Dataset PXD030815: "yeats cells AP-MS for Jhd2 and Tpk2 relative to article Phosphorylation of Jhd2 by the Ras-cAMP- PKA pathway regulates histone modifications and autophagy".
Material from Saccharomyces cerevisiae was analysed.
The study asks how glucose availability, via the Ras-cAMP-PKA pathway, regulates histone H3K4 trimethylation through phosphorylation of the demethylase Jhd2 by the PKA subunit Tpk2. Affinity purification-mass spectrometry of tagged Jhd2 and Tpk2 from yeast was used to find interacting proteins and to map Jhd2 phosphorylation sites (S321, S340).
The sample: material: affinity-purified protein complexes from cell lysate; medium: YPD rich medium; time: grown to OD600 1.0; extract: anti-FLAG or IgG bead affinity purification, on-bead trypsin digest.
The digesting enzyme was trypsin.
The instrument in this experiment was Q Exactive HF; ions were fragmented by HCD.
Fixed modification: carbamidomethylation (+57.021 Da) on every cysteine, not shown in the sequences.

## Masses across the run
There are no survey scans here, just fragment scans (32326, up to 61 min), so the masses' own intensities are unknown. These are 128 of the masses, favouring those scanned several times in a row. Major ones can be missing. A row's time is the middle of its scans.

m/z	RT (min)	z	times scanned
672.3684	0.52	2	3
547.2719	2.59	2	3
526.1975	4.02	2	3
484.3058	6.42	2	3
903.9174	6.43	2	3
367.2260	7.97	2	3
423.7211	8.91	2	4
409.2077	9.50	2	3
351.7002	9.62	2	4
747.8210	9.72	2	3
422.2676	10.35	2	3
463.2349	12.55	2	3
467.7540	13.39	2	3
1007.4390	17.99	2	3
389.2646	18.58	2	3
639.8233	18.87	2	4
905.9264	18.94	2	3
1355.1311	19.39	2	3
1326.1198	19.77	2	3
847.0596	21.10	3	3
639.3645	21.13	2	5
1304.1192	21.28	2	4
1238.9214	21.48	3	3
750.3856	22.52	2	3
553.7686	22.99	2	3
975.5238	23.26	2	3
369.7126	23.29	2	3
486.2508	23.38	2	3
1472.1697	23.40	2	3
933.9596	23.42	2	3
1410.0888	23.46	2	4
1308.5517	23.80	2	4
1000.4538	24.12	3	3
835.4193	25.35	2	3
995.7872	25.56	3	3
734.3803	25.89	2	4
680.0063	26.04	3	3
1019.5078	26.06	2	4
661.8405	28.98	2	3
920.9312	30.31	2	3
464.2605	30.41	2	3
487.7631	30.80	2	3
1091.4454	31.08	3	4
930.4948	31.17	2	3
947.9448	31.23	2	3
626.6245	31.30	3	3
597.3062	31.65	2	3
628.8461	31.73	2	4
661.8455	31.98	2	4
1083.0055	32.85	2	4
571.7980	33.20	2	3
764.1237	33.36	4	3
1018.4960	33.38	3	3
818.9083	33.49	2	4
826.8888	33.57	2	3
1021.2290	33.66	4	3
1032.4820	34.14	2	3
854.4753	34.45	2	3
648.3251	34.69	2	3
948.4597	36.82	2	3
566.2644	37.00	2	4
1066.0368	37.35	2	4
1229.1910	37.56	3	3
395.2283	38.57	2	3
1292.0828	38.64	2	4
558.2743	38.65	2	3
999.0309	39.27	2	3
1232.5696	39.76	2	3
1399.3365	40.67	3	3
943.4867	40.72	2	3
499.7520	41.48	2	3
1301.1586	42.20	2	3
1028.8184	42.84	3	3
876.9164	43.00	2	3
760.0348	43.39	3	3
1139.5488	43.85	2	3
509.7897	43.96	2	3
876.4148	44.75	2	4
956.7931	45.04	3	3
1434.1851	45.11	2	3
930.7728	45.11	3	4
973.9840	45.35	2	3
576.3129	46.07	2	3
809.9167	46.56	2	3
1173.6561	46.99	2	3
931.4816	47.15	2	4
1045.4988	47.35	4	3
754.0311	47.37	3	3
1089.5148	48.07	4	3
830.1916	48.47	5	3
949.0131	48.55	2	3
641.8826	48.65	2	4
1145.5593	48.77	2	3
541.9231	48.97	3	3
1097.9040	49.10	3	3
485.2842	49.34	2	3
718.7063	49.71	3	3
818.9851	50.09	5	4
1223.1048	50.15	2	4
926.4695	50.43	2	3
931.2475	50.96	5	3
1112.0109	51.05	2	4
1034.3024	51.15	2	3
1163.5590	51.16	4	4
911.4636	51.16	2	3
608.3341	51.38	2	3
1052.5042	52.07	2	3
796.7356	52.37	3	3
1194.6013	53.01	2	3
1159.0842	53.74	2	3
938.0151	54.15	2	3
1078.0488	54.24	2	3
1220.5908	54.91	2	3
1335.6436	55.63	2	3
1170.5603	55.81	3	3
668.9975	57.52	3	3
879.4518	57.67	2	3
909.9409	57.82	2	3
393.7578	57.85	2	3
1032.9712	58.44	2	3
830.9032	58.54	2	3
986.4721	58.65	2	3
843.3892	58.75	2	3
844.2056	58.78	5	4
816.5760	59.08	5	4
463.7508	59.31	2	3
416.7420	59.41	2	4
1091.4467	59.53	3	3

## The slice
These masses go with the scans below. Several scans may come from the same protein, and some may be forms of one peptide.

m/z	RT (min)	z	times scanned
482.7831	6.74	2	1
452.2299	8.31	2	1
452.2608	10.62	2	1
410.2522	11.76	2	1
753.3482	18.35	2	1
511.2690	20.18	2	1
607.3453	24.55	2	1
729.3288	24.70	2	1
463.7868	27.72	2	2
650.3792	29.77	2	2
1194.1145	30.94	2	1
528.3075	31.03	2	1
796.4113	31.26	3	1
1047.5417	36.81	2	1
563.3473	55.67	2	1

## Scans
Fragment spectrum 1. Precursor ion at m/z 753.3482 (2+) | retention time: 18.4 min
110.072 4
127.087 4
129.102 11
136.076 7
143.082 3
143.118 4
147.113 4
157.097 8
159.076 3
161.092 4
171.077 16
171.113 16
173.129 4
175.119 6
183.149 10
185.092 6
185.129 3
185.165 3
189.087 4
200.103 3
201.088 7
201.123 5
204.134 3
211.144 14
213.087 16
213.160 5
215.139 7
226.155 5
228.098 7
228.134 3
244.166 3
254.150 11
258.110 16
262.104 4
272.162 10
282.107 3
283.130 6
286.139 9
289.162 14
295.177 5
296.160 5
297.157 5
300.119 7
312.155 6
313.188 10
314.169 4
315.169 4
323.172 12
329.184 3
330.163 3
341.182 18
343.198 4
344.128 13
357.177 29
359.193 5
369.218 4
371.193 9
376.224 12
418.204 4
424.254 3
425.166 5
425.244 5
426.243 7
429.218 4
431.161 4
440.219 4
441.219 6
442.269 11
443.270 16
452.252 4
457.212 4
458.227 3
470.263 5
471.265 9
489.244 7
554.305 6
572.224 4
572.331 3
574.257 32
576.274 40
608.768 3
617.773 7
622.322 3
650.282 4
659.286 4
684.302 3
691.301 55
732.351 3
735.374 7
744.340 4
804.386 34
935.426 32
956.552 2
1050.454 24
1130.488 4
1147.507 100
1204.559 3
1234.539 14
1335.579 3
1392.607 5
Explained peaks:
ion	m/z
y1	175.12
y2	289.16
y3	418.20
y4	489.24
y5	576.27
y6	691.30
y7	804.39
y8	935.43
y9	1050.45
y10	1147.51
y10^2	574.26
y11	1234.54
y11^2	617.77
y12	1335.58
y13	1392.61
b2	171.11
b3	272.16
b4	359.19
y10-17	1130.49
y11-18^2	608.77
y12-18^2	659.29
b3-18	254.15
b4-18	341.18
b7-18	684.30
a2	143.12
a3	244.17
parent-18^2	744.34
internal SP-28	157.10
internal GT	159.08
internal TS-28	161.09
internal TS-18	171.08
internal SP	185.09
internal TS	189.09
internal AE	201.09
internal PD	213.09
internal SPD-18	282.11
internal TSP	286.14
internal SPD	300.12
internal PDM	344.13
internal SPDM	431.16
internal PDMI	457.21
Sequence: LGTSPDMIDSAENR
P(correct): 99%
Protein: Multifunctional protein URA2 (URA2, P07259)

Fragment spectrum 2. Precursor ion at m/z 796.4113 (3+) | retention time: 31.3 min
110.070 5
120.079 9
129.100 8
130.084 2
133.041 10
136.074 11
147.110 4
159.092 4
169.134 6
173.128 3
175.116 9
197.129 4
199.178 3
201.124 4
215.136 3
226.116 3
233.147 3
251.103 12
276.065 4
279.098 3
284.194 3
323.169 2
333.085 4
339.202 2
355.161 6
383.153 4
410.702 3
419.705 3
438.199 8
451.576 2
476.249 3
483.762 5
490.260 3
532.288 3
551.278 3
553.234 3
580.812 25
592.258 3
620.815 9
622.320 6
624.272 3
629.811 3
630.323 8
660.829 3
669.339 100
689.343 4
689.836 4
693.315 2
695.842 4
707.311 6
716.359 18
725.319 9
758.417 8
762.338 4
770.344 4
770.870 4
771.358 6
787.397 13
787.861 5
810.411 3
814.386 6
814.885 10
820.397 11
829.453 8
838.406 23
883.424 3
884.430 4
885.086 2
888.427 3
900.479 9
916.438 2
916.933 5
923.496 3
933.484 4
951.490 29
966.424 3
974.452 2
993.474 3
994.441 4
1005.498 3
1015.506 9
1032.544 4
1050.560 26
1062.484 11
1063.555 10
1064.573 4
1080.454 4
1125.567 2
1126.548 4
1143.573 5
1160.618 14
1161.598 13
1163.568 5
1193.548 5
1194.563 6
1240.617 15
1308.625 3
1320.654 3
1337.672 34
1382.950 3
Explained peaks:
ion	m/z
y1	175.12
y4	490.26
y6	716.36
y7	787.40
y8	900.48
y9	1015.51
y10	1143.57
y11	1240.62
y11^2	620.82
y12	1337.67
y12^2	669.34
b6	553.23
b7	624.27
b8	725.32
b9	838.41
b9^2	419.71
b10	951.49
b10^2	476.25
b11	1050.56
y10-18	1125.57
y10-17	1126.55
y12-17	1320.65
y12-17^2	660.83
b8-18	707.31
b9-18	820.40
b9-18^2	410.70
b10-18	933.48
b11-18	1032.54
a2	129.10
a9	810.41
a10	923.50
internal VP-28	169.13
internal TV-28	173.13
internal VP	197.13
internal TV	201.12
internal PPQ	323.17
internal PPQD	438.20
internal PPQDLA	622.32
H immonium	110.07
Sequence: GVHSGDATLIVPPQDLAPETVDR
P(correct): 99%
Protein: Multifunctional protein URA2 (URA2, P07259)

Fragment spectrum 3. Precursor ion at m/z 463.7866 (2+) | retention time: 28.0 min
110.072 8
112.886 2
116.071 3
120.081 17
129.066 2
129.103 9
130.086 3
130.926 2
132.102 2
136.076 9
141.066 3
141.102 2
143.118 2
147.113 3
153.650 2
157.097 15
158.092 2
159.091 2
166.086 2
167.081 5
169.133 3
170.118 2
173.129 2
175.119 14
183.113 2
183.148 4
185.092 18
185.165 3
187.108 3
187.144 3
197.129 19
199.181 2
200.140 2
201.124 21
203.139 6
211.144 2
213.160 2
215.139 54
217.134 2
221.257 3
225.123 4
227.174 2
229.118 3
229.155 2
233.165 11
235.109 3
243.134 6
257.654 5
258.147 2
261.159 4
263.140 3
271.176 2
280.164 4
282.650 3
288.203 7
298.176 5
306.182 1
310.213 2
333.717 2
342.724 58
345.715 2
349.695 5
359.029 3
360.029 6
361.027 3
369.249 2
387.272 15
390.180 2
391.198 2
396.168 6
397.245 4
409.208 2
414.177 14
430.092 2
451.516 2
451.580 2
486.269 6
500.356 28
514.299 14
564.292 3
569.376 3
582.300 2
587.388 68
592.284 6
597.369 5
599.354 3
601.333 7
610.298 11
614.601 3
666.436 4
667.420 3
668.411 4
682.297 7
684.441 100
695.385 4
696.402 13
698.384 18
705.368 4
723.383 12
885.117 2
Explained peaks:
ion	m/z
y1	175.12
y2	288.20
y3	387.27
y4	500.36
y5	587.39
y6	684.44
y6^2	342.72
b2	243.13
y1-17	158.09
y2-17	271.18
y5-18	569.38
y6-18	666.44
y6-17	667.42
y6-18^2	333.72
b2-18	225.12
b4-18	409.21
a2	215.14
internal PS-28	157.10
internal PS-18	167.08
internal SL-28	173.13
internal SL-18	183.11
internal LP-28	183.15
internal PS	185.09
internal LV-28	185.17
internal SL	201.12
internal LP	211.14
internal LV	213.16
internal LPS-18	280.16
internal LPS	298.18
internal PSLV	397.25
Sequence: ELPSLVLR
P(correct): 99%
Protein: Multifunctional protein URA2 (URA2, P07259)

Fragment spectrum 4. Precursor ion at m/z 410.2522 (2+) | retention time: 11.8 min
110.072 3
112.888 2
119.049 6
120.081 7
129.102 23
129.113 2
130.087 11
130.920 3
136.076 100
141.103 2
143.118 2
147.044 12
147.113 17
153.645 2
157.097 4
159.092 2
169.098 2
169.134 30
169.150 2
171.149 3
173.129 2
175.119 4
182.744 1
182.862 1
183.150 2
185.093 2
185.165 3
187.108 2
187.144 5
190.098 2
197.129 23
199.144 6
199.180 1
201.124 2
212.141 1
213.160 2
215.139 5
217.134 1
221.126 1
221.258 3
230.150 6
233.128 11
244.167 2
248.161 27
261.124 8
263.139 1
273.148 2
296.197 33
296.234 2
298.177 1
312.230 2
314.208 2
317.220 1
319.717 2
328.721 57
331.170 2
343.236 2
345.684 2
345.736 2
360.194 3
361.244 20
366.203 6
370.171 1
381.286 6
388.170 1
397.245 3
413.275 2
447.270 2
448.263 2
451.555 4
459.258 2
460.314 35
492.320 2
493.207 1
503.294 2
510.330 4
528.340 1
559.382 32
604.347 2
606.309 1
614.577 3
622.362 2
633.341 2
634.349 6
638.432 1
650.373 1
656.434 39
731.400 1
Explained peaks:
ion	m/z
y1	147.11
y2	248.16
y3	361.24
y4	460.31
y5	559.38
y6	656.43
y6^2	328.72
b2	261.12
b3	360.19
b4	459.26
y1-18	129.10
y1-17	130.09
y2-18	230.15
y3-18	343.24
y6-18^2	319.72
a2	233.13
internal PV-28	169.13
internal VV-28	171.15
internal VI-28	185.17
internal IT-28	187.14
internal PV	197.13
internal VV	199.14
internal VI	213.16
internal IT	215.14
internal PVV	296.20
internal VVI	312.23
internal VIT	314.21
internal VVIT	413.28
internal PVVIT	510.33
Y immonium	136.08
Sequence: YPVVITK
P(correct): 99%
Protein: Multifunctional protein URA2 (URA2, P07259)

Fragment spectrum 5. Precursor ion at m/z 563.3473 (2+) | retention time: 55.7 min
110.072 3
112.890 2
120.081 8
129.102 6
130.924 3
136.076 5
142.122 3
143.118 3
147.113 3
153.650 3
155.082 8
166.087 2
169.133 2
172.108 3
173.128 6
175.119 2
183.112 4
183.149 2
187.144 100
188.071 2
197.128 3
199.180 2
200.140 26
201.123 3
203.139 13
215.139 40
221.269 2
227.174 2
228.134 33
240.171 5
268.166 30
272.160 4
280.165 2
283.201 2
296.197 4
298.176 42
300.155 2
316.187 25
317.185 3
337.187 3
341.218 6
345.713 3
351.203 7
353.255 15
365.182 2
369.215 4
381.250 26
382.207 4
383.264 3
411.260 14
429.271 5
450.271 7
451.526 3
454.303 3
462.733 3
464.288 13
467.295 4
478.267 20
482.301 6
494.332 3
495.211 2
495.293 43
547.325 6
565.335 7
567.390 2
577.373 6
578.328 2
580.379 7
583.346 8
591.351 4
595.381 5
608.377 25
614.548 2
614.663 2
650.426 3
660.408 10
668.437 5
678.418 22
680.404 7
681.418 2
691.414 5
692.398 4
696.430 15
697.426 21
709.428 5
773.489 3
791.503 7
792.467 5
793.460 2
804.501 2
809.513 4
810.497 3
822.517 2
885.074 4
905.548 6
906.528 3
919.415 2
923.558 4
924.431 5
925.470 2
Explained peaks:
ion	m/z
y2	203.14
y3	317.19
y7	697.43
b2	215.14
b3	316.19
b4	429.27
b6	583.35
b7	696.43
b8	809.51
b9	923.56
y3-17	300.16
y7-17	680.40
b2-18	197.13
b3-18	298.18
b4-18	411.26
b6-18	565.34
b7-18	678.42
b8-18	791.50
b9-18	905.55
b9-17	906.53
a2	187.14
a7	668.44
internal PG	155.08
internal LI-28	199.18
internal IN-28	200.14
internal LI	227.17
internal IN	228.13
internal LPG	268.17
internal LIN	341.22
internal TLPG	369.22
internal LPGL	381.25
internal LINI	454.30
internal PGLIN	495.29
internal PGLINI	608.38
Sequence: TITLPGLINIA
P(correct): 99%
Protein: Multifunctional protein URA2 (URA2, P07259)

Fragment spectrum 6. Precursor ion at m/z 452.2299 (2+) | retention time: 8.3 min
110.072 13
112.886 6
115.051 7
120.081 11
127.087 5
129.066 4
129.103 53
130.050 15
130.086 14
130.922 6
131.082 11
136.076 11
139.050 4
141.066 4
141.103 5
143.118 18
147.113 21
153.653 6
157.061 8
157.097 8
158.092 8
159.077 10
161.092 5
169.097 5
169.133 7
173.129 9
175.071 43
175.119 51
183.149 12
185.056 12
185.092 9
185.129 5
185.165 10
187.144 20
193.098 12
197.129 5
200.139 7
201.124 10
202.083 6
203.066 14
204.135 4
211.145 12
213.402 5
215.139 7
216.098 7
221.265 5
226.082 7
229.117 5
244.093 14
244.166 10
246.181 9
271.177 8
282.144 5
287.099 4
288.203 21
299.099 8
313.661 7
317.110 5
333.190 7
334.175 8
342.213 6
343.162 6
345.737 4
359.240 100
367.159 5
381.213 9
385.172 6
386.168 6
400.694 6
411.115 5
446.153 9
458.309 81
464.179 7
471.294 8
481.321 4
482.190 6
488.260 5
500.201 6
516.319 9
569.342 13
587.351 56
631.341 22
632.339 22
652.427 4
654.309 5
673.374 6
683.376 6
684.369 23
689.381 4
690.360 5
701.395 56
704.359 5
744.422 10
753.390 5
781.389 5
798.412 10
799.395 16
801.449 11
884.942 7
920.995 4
Explained peaks:
ion	m/z
y1	175.12
y2	288.20
y3	359.24
y4	458.31
y5	587.35
y6	701.40
b2	203.07
b3	317.11
b4	446.15
y1-17	158.09
y2-17	271.18
y3-17	342.21
y5-18	569.34
y6-17	684.37
b2-18	185.06
b3-18	299.10
a2	175.07
internal AI	185.13
internal EV-28	201.12
internal SN	202.08
internal NE-28	216.10
internal NE-18	226.08
internal EV	229.12
internal NE	244.09
internal NEV	343.16
Sequence: DSNEVAIR
P(correct): 99%
Protein: Multifunctional protein URA2 (URA2, P07259)

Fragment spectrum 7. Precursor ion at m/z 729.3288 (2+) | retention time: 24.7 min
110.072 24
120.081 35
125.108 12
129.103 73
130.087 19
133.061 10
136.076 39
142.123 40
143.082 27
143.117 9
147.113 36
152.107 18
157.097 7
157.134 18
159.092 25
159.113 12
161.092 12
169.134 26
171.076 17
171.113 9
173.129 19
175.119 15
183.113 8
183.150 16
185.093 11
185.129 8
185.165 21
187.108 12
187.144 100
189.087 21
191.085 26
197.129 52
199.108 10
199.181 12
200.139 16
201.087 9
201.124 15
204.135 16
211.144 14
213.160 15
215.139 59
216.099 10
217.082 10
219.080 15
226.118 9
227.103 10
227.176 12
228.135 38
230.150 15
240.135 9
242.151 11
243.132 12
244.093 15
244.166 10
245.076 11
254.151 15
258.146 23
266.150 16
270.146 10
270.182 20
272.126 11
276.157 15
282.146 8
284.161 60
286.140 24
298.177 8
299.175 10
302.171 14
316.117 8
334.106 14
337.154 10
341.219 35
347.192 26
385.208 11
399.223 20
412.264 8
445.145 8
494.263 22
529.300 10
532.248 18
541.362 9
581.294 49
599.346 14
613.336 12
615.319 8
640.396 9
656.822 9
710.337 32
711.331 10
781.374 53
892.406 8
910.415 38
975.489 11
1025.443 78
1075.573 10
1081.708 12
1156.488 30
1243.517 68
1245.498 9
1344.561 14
Explained peaks:
ion	m/z
y1	147.11
y2	276.16
y3	347.19
y4	494.26
y5	581.29
y6	710.34
y7	781.37
y8	910.42
y9	1025.44
y10	1156.49
y11	1243.52
y12	1344.56
b2	215.14
b3	302.17
y1-18	129.10
y1-17	130.09
y2-18	258.15
y8-18	892.41
b2-18	197.13
b3-18	284.16
a2	187.14
internal TS-28	161.09
internal TS-18	171.08
internal TS	189.09
internal SM-28	191.09
internal EA	201.09
internal ES	217.08
internal SM	219.08
internal DE	245.08
internal DEA	316.12
internal SMD	334.11
F immonium	120.08
Sequence: LTSMDEAESFAEK
P(correct): 99%
Protein: Multifunctional protein URA2 (URA2, P07259)

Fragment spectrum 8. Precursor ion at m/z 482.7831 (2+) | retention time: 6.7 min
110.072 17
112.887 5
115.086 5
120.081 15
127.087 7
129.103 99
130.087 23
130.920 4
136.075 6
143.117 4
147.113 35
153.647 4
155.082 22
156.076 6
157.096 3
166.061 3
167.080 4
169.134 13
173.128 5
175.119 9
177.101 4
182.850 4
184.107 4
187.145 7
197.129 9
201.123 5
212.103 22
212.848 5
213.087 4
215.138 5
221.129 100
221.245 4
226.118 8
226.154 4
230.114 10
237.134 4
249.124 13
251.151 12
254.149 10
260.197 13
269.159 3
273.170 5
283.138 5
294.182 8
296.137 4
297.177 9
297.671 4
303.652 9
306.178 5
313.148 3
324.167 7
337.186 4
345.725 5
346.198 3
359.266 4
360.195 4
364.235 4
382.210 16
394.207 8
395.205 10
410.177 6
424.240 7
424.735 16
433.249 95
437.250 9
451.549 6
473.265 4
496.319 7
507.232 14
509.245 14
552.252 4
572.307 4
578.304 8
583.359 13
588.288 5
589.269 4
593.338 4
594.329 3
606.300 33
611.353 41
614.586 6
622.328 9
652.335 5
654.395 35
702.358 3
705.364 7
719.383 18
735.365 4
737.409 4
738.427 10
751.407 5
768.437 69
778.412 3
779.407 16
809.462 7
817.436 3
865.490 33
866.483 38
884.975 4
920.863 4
Explained peaks:
ion	m/z
y1	147.11
y2	260.20
y3	359.27
y4	496.32
y5	583.36
y6	654.40
y7	768.44
y8	865.49
y8^2	433.25
b2	197.13
b4	382.21
b6	606.30
b6^2	303.65
b7	705.36
y1-18	129.10
y1-17	130.09
y7-17	751.41
y8-18^2	424.24
y8-17^2	424.74
b6-18	588.29
b6-17	589.27
a2	169.13
a6	578.30
internal PNA	283.14
internal ASH	296.14
internal SHV	324.17
internal ASHV	395.21
internal NASH	410.18
internal SHVI	437.25
internal PNASH	507.23
H immonium	110.07
Sequence: VPNASHVIK
P(correct): 99%
Protein: Multifunctional protein URA2 (URA2, P07259)

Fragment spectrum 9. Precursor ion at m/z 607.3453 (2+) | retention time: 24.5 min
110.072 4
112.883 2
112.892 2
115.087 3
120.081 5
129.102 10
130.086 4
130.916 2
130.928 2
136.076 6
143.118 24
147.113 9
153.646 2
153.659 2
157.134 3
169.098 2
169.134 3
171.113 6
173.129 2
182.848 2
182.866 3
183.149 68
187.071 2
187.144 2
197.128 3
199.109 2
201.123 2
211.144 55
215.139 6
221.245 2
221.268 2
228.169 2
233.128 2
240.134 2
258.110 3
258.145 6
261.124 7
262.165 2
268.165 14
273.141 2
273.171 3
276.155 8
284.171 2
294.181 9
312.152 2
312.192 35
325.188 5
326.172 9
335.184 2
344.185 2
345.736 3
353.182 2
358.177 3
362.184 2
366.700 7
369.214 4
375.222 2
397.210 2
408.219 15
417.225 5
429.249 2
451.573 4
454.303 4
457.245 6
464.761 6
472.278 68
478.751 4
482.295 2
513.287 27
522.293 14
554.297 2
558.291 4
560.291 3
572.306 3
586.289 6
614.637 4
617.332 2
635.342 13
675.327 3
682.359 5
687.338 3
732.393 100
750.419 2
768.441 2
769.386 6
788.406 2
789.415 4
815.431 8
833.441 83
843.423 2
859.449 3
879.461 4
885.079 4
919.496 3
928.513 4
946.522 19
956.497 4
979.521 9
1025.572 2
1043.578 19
Explained peaks:
ion	m/z
y1	147.11
y2	276.16
y3	375.22
y4	472.28
y5	635.34
y6	732.39
y6^2	366.70
y7	833.44
y7^2	417.23
y8	946.52
y9	1043.58
y9^2	522.29
b2	171.11
b3	268.17
b5	482.30
y1-18	129.10
y1-17	130.09
y2-18	258.15
y5-18	617.33
y7-18	815.43
y7-18^2	408.22
y8-18	928.51
y8-18^2	464.76
y9-18	1025.57
y9-18^2	513.29
a2	143.12
a5	454.30
internal PV-28	169.13
internal LP-28	183.15
internal LT-28	187.14
internal PV	197.13
internal TP	199.11
internal LP	211.14
internal LT	215.14
internal PY-28	233.13
internal PY	261.12
internal PLT-18	294.18
internal PLT	312.19
internal PVE	326.17
internal PYP	358.18
internal PYPV	457.25
internal PLTPY	572.31
internal PYPVE	586.29
Y immonium	136.08
Sequence: GLPLTPYPVEK
P(correct): 99%
Protein: Multifunctional protein URA2 (URA2, P07259)

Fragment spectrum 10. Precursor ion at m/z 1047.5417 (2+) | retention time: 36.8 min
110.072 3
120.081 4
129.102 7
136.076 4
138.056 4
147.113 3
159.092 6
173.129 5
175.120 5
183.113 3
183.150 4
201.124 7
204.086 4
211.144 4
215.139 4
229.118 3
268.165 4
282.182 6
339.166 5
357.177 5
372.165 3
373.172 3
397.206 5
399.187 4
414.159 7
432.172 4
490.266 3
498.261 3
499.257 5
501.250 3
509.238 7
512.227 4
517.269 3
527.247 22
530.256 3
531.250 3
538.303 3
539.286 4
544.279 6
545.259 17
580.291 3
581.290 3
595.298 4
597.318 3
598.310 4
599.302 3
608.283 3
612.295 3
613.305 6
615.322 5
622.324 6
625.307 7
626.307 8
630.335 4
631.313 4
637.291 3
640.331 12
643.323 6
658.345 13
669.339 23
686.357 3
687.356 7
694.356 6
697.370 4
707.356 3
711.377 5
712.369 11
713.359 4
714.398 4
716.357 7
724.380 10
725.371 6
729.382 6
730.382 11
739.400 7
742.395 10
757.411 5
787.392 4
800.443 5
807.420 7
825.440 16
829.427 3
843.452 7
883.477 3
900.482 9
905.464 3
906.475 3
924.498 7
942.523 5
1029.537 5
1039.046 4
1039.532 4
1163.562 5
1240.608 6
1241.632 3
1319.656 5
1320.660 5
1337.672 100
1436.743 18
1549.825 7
Against scan 2, this peptide measures about 293.14 Da lighter. Recurring here: that scan's y1, y4, y6, y7, y8, y11, y12 and y12^2. Moved by the same mass: that scan's b8 to 432.17 (b5 here), b9 to 545.26 (b6 here), b10 to 658.35 (b7 here), b11 to 757.41 (b8 here).
Explained peaks:
ion	m/z
y1	175.12
y4	490.27
y6	716.36
y7	787.39
y8	900.48
y11	1240.61
y12	1337.67
y12^2	669.34
y13	1436.74
y14	1549.83
b5	432.17
b6	545.26
b7	658.35
b8	757.41
y11-17^2	612.30
y12-18	1319.66
y12-17	1320.66
b5-18	414.16
b6-18	527.25
b7-18	640.33
b8-18	739.40
internal TV-28	173.13
internal TV-18	183.11
internal TV	201.12
internal TL	215.14
internal DL	229.12
internal LAP	282.18
internal QDL	357.18
internal DLAP	397.21
internal APET	399.19
internal PPQDLA	622.32
Sequence: SGDATLIVPPQDLAPETVDR
P(correct): 99%
Protein: Multifunctional protein URA2 (URA2, P07259)

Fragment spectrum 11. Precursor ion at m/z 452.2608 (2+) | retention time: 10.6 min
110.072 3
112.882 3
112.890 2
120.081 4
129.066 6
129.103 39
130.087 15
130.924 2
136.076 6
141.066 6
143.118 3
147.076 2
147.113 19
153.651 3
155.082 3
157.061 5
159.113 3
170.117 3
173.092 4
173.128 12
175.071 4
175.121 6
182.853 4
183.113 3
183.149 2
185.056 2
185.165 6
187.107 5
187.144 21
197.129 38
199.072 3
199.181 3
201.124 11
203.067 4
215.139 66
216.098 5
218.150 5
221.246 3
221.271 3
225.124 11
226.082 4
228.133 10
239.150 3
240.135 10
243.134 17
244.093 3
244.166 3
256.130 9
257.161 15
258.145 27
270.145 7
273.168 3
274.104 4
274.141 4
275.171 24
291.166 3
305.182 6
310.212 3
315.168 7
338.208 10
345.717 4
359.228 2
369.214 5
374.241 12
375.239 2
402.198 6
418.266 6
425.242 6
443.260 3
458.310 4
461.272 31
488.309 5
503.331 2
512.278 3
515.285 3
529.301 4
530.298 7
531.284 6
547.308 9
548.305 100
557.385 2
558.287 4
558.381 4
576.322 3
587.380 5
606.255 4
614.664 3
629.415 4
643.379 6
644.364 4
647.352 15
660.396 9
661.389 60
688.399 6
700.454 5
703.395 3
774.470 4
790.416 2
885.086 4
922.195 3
Explained peaks:
ion	m/z
y1	147.11
y2	275.17
y3	374.24
y4	461.27
y5	548.31
y6	661.39
y7	774.47
b2	243.13
y1-18	129.10
y1-17	130.09
y2-18	257.16
y2-17	258.15
y5-18	530.30
y6-18	643.38
y6-17	644.36
b2-18	225.12
b3-18	338.21
b4-18	425.24
a2	215.14
parent-18^2	443.26
internal SS-28	147.08
internal SS-18	157.06
internal SV-28	159.11
internal LS-28	173.13
internal SS	175.07
internal LS-18	183.11
internal SV	187.11
internal LS	201.12
internal VQ	228.13
internal SSV-18	256.13
internal SSV	274.14
internal SVQ	315.17
internal SSVQ	402.20
Sequence: ELLSSVQK
P(correct): 99%
Protein: Multifunctional protein URA2 (URA2, P07259)

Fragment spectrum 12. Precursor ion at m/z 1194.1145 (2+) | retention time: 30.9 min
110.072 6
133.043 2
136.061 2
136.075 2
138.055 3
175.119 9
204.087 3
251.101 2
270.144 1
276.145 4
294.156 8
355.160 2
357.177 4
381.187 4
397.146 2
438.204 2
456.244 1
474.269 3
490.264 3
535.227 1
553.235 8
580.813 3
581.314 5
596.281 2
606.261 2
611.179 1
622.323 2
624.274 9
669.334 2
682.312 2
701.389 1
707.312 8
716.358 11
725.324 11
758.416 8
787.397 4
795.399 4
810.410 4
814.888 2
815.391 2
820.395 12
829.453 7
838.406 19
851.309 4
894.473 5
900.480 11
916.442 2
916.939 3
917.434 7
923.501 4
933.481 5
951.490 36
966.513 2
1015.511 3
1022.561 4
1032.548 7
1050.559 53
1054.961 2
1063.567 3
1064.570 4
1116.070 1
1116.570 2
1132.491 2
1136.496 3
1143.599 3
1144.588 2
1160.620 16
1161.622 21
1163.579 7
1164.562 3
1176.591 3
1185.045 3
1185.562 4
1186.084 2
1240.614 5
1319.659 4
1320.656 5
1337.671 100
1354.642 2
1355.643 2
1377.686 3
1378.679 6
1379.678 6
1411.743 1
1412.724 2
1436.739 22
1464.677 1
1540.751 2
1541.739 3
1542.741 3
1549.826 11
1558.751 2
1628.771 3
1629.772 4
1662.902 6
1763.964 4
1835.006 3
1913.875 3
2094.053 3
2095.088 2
Same neutral mass as scan 2, at another charge and at about the same time. Recurring here: that scan's y4, y6, y7, y8, y9, y11, y12 and y12^2.
Explained peaks:
ion	m/z
y1	175.12
y4	490.26
y6	716.36
y7	787.40
y8	900.48
y9	1015.51
y11	1240.61
y12	1337.67
y12^2	669.33
y13	1436.74
y14	1549.83
y15	1662.90
y16	1763.96
y17	1835.01
y20	2094.05
y21^2	1116.07
b3	294.16
b4	381.19
b5	438.20
b6	553.24
b7	624.27
b8	725.32
b9	838.41
b10	951.49
b11	1050.56
y12-18	1319.66
y12-17	1320.66
y18-18^2	966.51
b3-18	276.15
b6-18	535.23
b7-18	606.26
b8-18	707.31
b9-18	820.40
b10-18	933.48
b11-18	1032.55
a7	596.28
a9	810.41
a10	923.50
a11	1022.56
internal QDL	357.18
internal HSGD	397.15
internal PPQDLA	622.32
H immonium	110.07
y21^2+i	1116.57
Sequence: GVHSGDATLIVPPQDLAPETVDR
P(correct): 99%
Protein: Multifunctional protein URA2 (URA2, P07259)

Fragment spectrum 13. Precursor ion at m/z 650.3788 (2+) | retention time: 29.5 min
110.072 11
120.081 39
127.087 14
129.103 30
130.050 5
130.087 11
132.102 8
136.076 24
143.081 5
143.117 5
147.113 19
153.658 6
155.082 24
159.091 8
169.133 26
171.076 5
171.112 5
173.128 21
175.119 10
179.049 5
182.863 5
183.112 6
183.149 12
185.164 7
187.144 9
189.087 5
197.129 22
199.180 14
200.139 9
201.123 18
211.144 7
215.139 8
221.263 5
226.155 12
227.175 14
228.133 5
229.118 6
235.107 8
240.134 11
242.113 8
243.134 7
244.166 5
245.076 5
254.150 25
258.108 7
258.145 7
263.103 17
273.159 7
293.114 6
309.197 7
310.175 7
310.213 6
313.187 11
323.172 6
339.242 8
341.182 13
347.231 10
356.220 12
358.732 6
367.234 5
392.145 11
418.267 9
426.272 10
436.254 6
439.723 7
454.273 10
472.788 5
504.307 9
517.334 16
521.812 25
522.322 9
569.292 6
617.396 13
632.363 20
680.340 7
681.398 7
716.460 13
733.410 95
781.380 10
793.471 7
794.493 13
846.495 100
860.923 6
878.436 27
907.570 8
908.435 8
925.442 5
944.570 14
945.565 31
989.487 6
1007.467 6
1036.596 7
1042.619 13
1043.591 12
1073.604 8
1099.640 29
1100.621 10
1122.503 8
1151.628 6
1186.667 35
Explained peaks:
ion	m/z
y1	147.11
y3	347.23
y4	418.27
y5	517.33
y6	632.36
y7	733.41
y8	846.50
y9	945.57
y10	1042.62
y10^2	521.81
y11	1099.64
y12	1186.67
b2	201.12
b3	258.15
b5	454.27
y1-18	129.10
y1-17	130.09
b2-18	183.11
b3-18	240.13
b5-18	436.25
a2	173.13
a5	426.27
internal SGP	242.11
internal GPV	254.15
internal PVI	310.21
internal SGPV	341.18
internal GPVI	367.23
Sequence: ISGPVITDVASLK
P(correct): 99%
Protein: Multifunctional protein URA2 (URA2, P07259)

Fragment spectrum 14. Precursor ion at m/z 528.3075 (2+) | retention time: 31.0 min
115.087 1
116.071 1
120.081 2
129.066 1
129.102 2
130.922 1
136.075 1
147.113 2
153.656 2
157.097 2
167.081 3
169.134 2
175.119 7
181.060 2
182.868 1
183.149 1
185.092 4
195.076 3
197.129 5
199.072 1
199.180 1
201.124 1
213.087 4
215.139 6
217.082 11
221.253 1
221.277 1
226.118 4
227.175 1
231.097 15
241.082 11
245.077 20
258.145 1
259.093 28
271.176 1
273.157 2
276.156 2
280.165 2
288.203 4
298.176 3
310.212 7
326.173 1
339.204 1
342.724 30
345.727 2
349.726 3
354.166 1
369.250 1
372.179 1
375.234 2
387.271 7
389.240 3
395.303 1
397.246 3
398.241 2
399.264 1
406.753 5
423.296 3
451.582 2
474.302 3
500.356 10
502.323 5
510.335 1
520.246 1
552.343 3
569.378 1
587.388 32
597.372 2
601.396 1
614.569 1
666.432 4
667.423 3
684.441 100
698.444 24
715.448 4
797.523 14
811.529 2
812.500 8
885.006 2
Compared with scan 3, the neutral mass is about 129.04 Da heavier. Recurring here: scan 3's y1, y2, y3, y4, y5, y6 and y6^2. Moved by the same mass: scan 3's b2 to 372.18 (b3 here).
Explained peaks:
ion	m/z
y1	175.12
y2	288.20
y3	387.27
y4	500.36
y5	587.39
y6	684.44
y6^2	342.72
y7	797.52
y7^2	399.26
b2	259.09
b3	372.18
y2-17	271.18
y5-18	569.38
y6-18	666.43
b2-18	241.08
b3-18	354.17
a2	231.10
internal PS-28	157.10
internal PS-18	167.08
internal PS	185.09
internal SL	201.12
internal LPS-18	280.17
internal LPS	298.18
internal PSLV	397.25
Sequence: EELPSLVLR
P(correct): 99%
Protein: Multifunctional protein URA2 (URA2, P07259)
Probable second peptide in the scan: DEIPVLLEK/2 at m/z 528.30, with y1 147.11, b2 245.08, y2 276.16, y3 389.24, y4 502.32, y5 601.40, y6 698.44, y7 811.53

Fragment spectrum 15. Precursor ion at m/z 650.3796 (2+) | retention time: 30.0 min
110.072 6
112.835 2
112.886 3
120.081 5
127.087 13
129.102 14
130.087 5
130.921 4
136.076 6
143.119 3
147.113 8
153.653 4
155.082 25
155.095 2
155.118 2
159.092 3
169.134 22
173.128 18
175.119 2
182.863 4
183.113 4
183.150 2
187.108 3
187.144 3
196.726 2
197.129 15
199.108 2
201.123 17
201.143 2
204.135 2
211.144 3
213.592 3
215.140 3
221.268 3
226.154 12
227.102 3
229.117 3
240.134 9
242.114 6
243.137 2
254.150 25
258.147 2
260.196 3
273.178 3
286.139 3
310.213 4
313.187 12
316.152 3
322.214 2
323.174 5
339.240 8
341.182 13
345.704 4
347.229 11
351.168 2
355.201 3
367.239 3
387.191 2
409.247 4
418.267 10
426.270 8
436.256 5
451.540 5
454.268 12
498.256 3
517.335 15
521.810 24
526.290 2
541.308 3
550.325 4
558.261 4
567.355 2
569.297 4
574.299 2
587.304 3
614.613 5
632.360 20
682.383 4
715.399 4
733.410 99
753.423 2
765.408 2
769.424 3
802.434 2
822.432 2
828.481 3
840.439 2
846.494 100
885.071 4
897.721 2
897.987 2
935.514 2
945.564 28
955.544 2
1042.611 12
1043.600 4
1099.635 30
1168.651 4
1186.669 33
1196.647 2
Same precursor as scan 13. The peaks in common include that scan's y6, y7, y8, y9, y10, y10^2, y11 and y12.
Explained peaks:
ion	m/z
y1	147.11
y2	260.20
y3	347.23
y4	418.27
y5	517.34
y6	632.36
y7	733.41
y8	846.49
y9	945.56
y10	1042.61
y10^2	521.81
y11	1099.64
y11^2	550.33
y12	1186.67
b2	201.12
b3	258.15
b4	355.20
b5	454.27
b6	567.36
y1-18	129.10
y1-17	130.09
y7-18	715.40
y8-18	828.48
y12-18	1168.65
b2-18	183.11
b3-18	240.13
b5-18	436.26
b8-18	765.41
b10-18	935.51
a2	173.13
a5	426.27
internal GP-28	127.09
internal GP	155.08
internal PV-28	169.13
internal IT-28	187.14
internal PV	197.13
internal IT	215.14
internal SGP	242.11
internal GPV	254.15
internal DVA	286.14
internal PVI	310.21
internal TDV	316.15
internal SGPV	341.18
internal TDVA	387.19
internal PVITD	526.29
Sequence: ISGPVITDVASLK
P(correct): 99%
Protein: Multifunctional protein URA2 (URA2, P07259)

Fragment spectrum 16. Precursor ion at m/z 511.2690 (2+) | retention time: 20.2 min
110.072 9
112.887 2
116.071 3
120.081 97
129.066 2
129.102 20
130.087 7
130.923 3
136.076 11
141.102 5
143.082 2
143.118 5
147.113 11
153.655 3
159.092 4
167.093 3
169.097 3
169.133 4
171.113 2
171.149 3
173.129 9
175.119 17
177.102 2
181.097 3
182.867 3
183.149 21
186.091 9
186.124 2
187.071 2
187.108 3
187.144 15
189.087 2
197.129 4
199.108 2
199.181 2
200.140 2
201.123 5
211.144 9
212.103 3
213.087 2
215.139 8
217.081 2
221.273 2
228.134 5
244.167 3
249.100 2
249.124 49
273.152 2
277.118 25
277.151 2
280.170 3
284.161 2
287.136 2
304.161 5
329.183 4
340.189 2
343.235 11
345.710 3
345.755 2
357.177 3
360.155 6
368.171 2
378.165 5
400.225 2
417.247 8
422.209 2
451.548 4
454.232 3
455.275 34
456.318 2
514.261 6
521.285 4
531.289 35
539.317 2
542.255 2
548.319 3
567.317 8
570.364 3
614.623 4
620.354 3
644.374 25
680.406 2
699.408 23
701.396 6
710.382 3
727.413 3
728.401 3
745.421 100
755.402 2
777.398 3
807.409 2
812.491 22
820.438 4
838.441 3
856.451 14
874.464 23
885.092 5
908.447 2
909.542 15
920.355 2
Explained peaks:
ion	m/z
y1	175.12
y2	304.16
y3	417.25
y4	531.29
y5	644.37
y6	745.42
y7	874.46
b2	277.12
b3	378.17
y2-17	287.14
y4-17	514.26
y6-18	727.41
y6-17	728.40
y7-18	856.45
b3-18	360.16
a2	249.12
internal TI-28	187.14
internal TI-18	197.13
internal IN-28	200.14
internal TI	215.14
internal IN	228.13
internal TIN	329.18
internal NLE	357.18
F immonium	120.08
Sequence: FETINLER
P(correct): 99%
Protein: Multifunctional protein URA2 (URA2, P07259)

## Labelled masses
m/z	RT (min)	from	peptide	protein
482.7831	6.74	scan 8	VPNASHVIK	URA2
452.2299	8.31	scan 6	DSNEVAIR	URA2
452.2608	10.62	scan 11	ELLSSVQK	URA2
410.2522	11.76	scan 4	YPVVITK	URA2
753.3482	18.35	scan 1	LGTSPDMIDSAENR	URA2
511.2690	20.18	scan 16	FETINLER	URA2
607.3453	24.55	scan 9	GLPLTPYPVEK	URA2
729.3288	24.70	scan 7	LTSMDEAESFAEK	URA2
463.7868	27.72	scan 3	ELPSLVLR	URA2
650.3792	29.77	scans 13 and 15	ISGPVITDVASLK	URA2
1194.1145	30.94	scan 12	GVHSGDATLIVPPQDLAPETVDR	URA2
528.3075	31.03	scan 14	EELPSLVLR	URA2
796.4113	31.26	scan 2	GVHSGDATLIVPPQDLAPETVDR	URA2
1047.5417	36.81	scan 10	SGDATLIVPPQDLAPETVDR	URA2
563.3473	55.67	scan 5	TITLPGLINIA	URA2

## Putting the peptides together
- Scans 1, 2, 3, 4, 5, 6, 7, 8, 9, 10, 11, 12, 13, 14, 15 and 16: 14 peptides of Multifunctional protein URA2 (URA2, P07259). These scans cover residues 903-911, 928-935, 1038-1045, 1082-1095, 1115-1127, 1168-1174, 1206-1228, 1291-1301, 1375-1382, 1504-1514, 1517-1525 and 1552-1564 of its 2214 residues.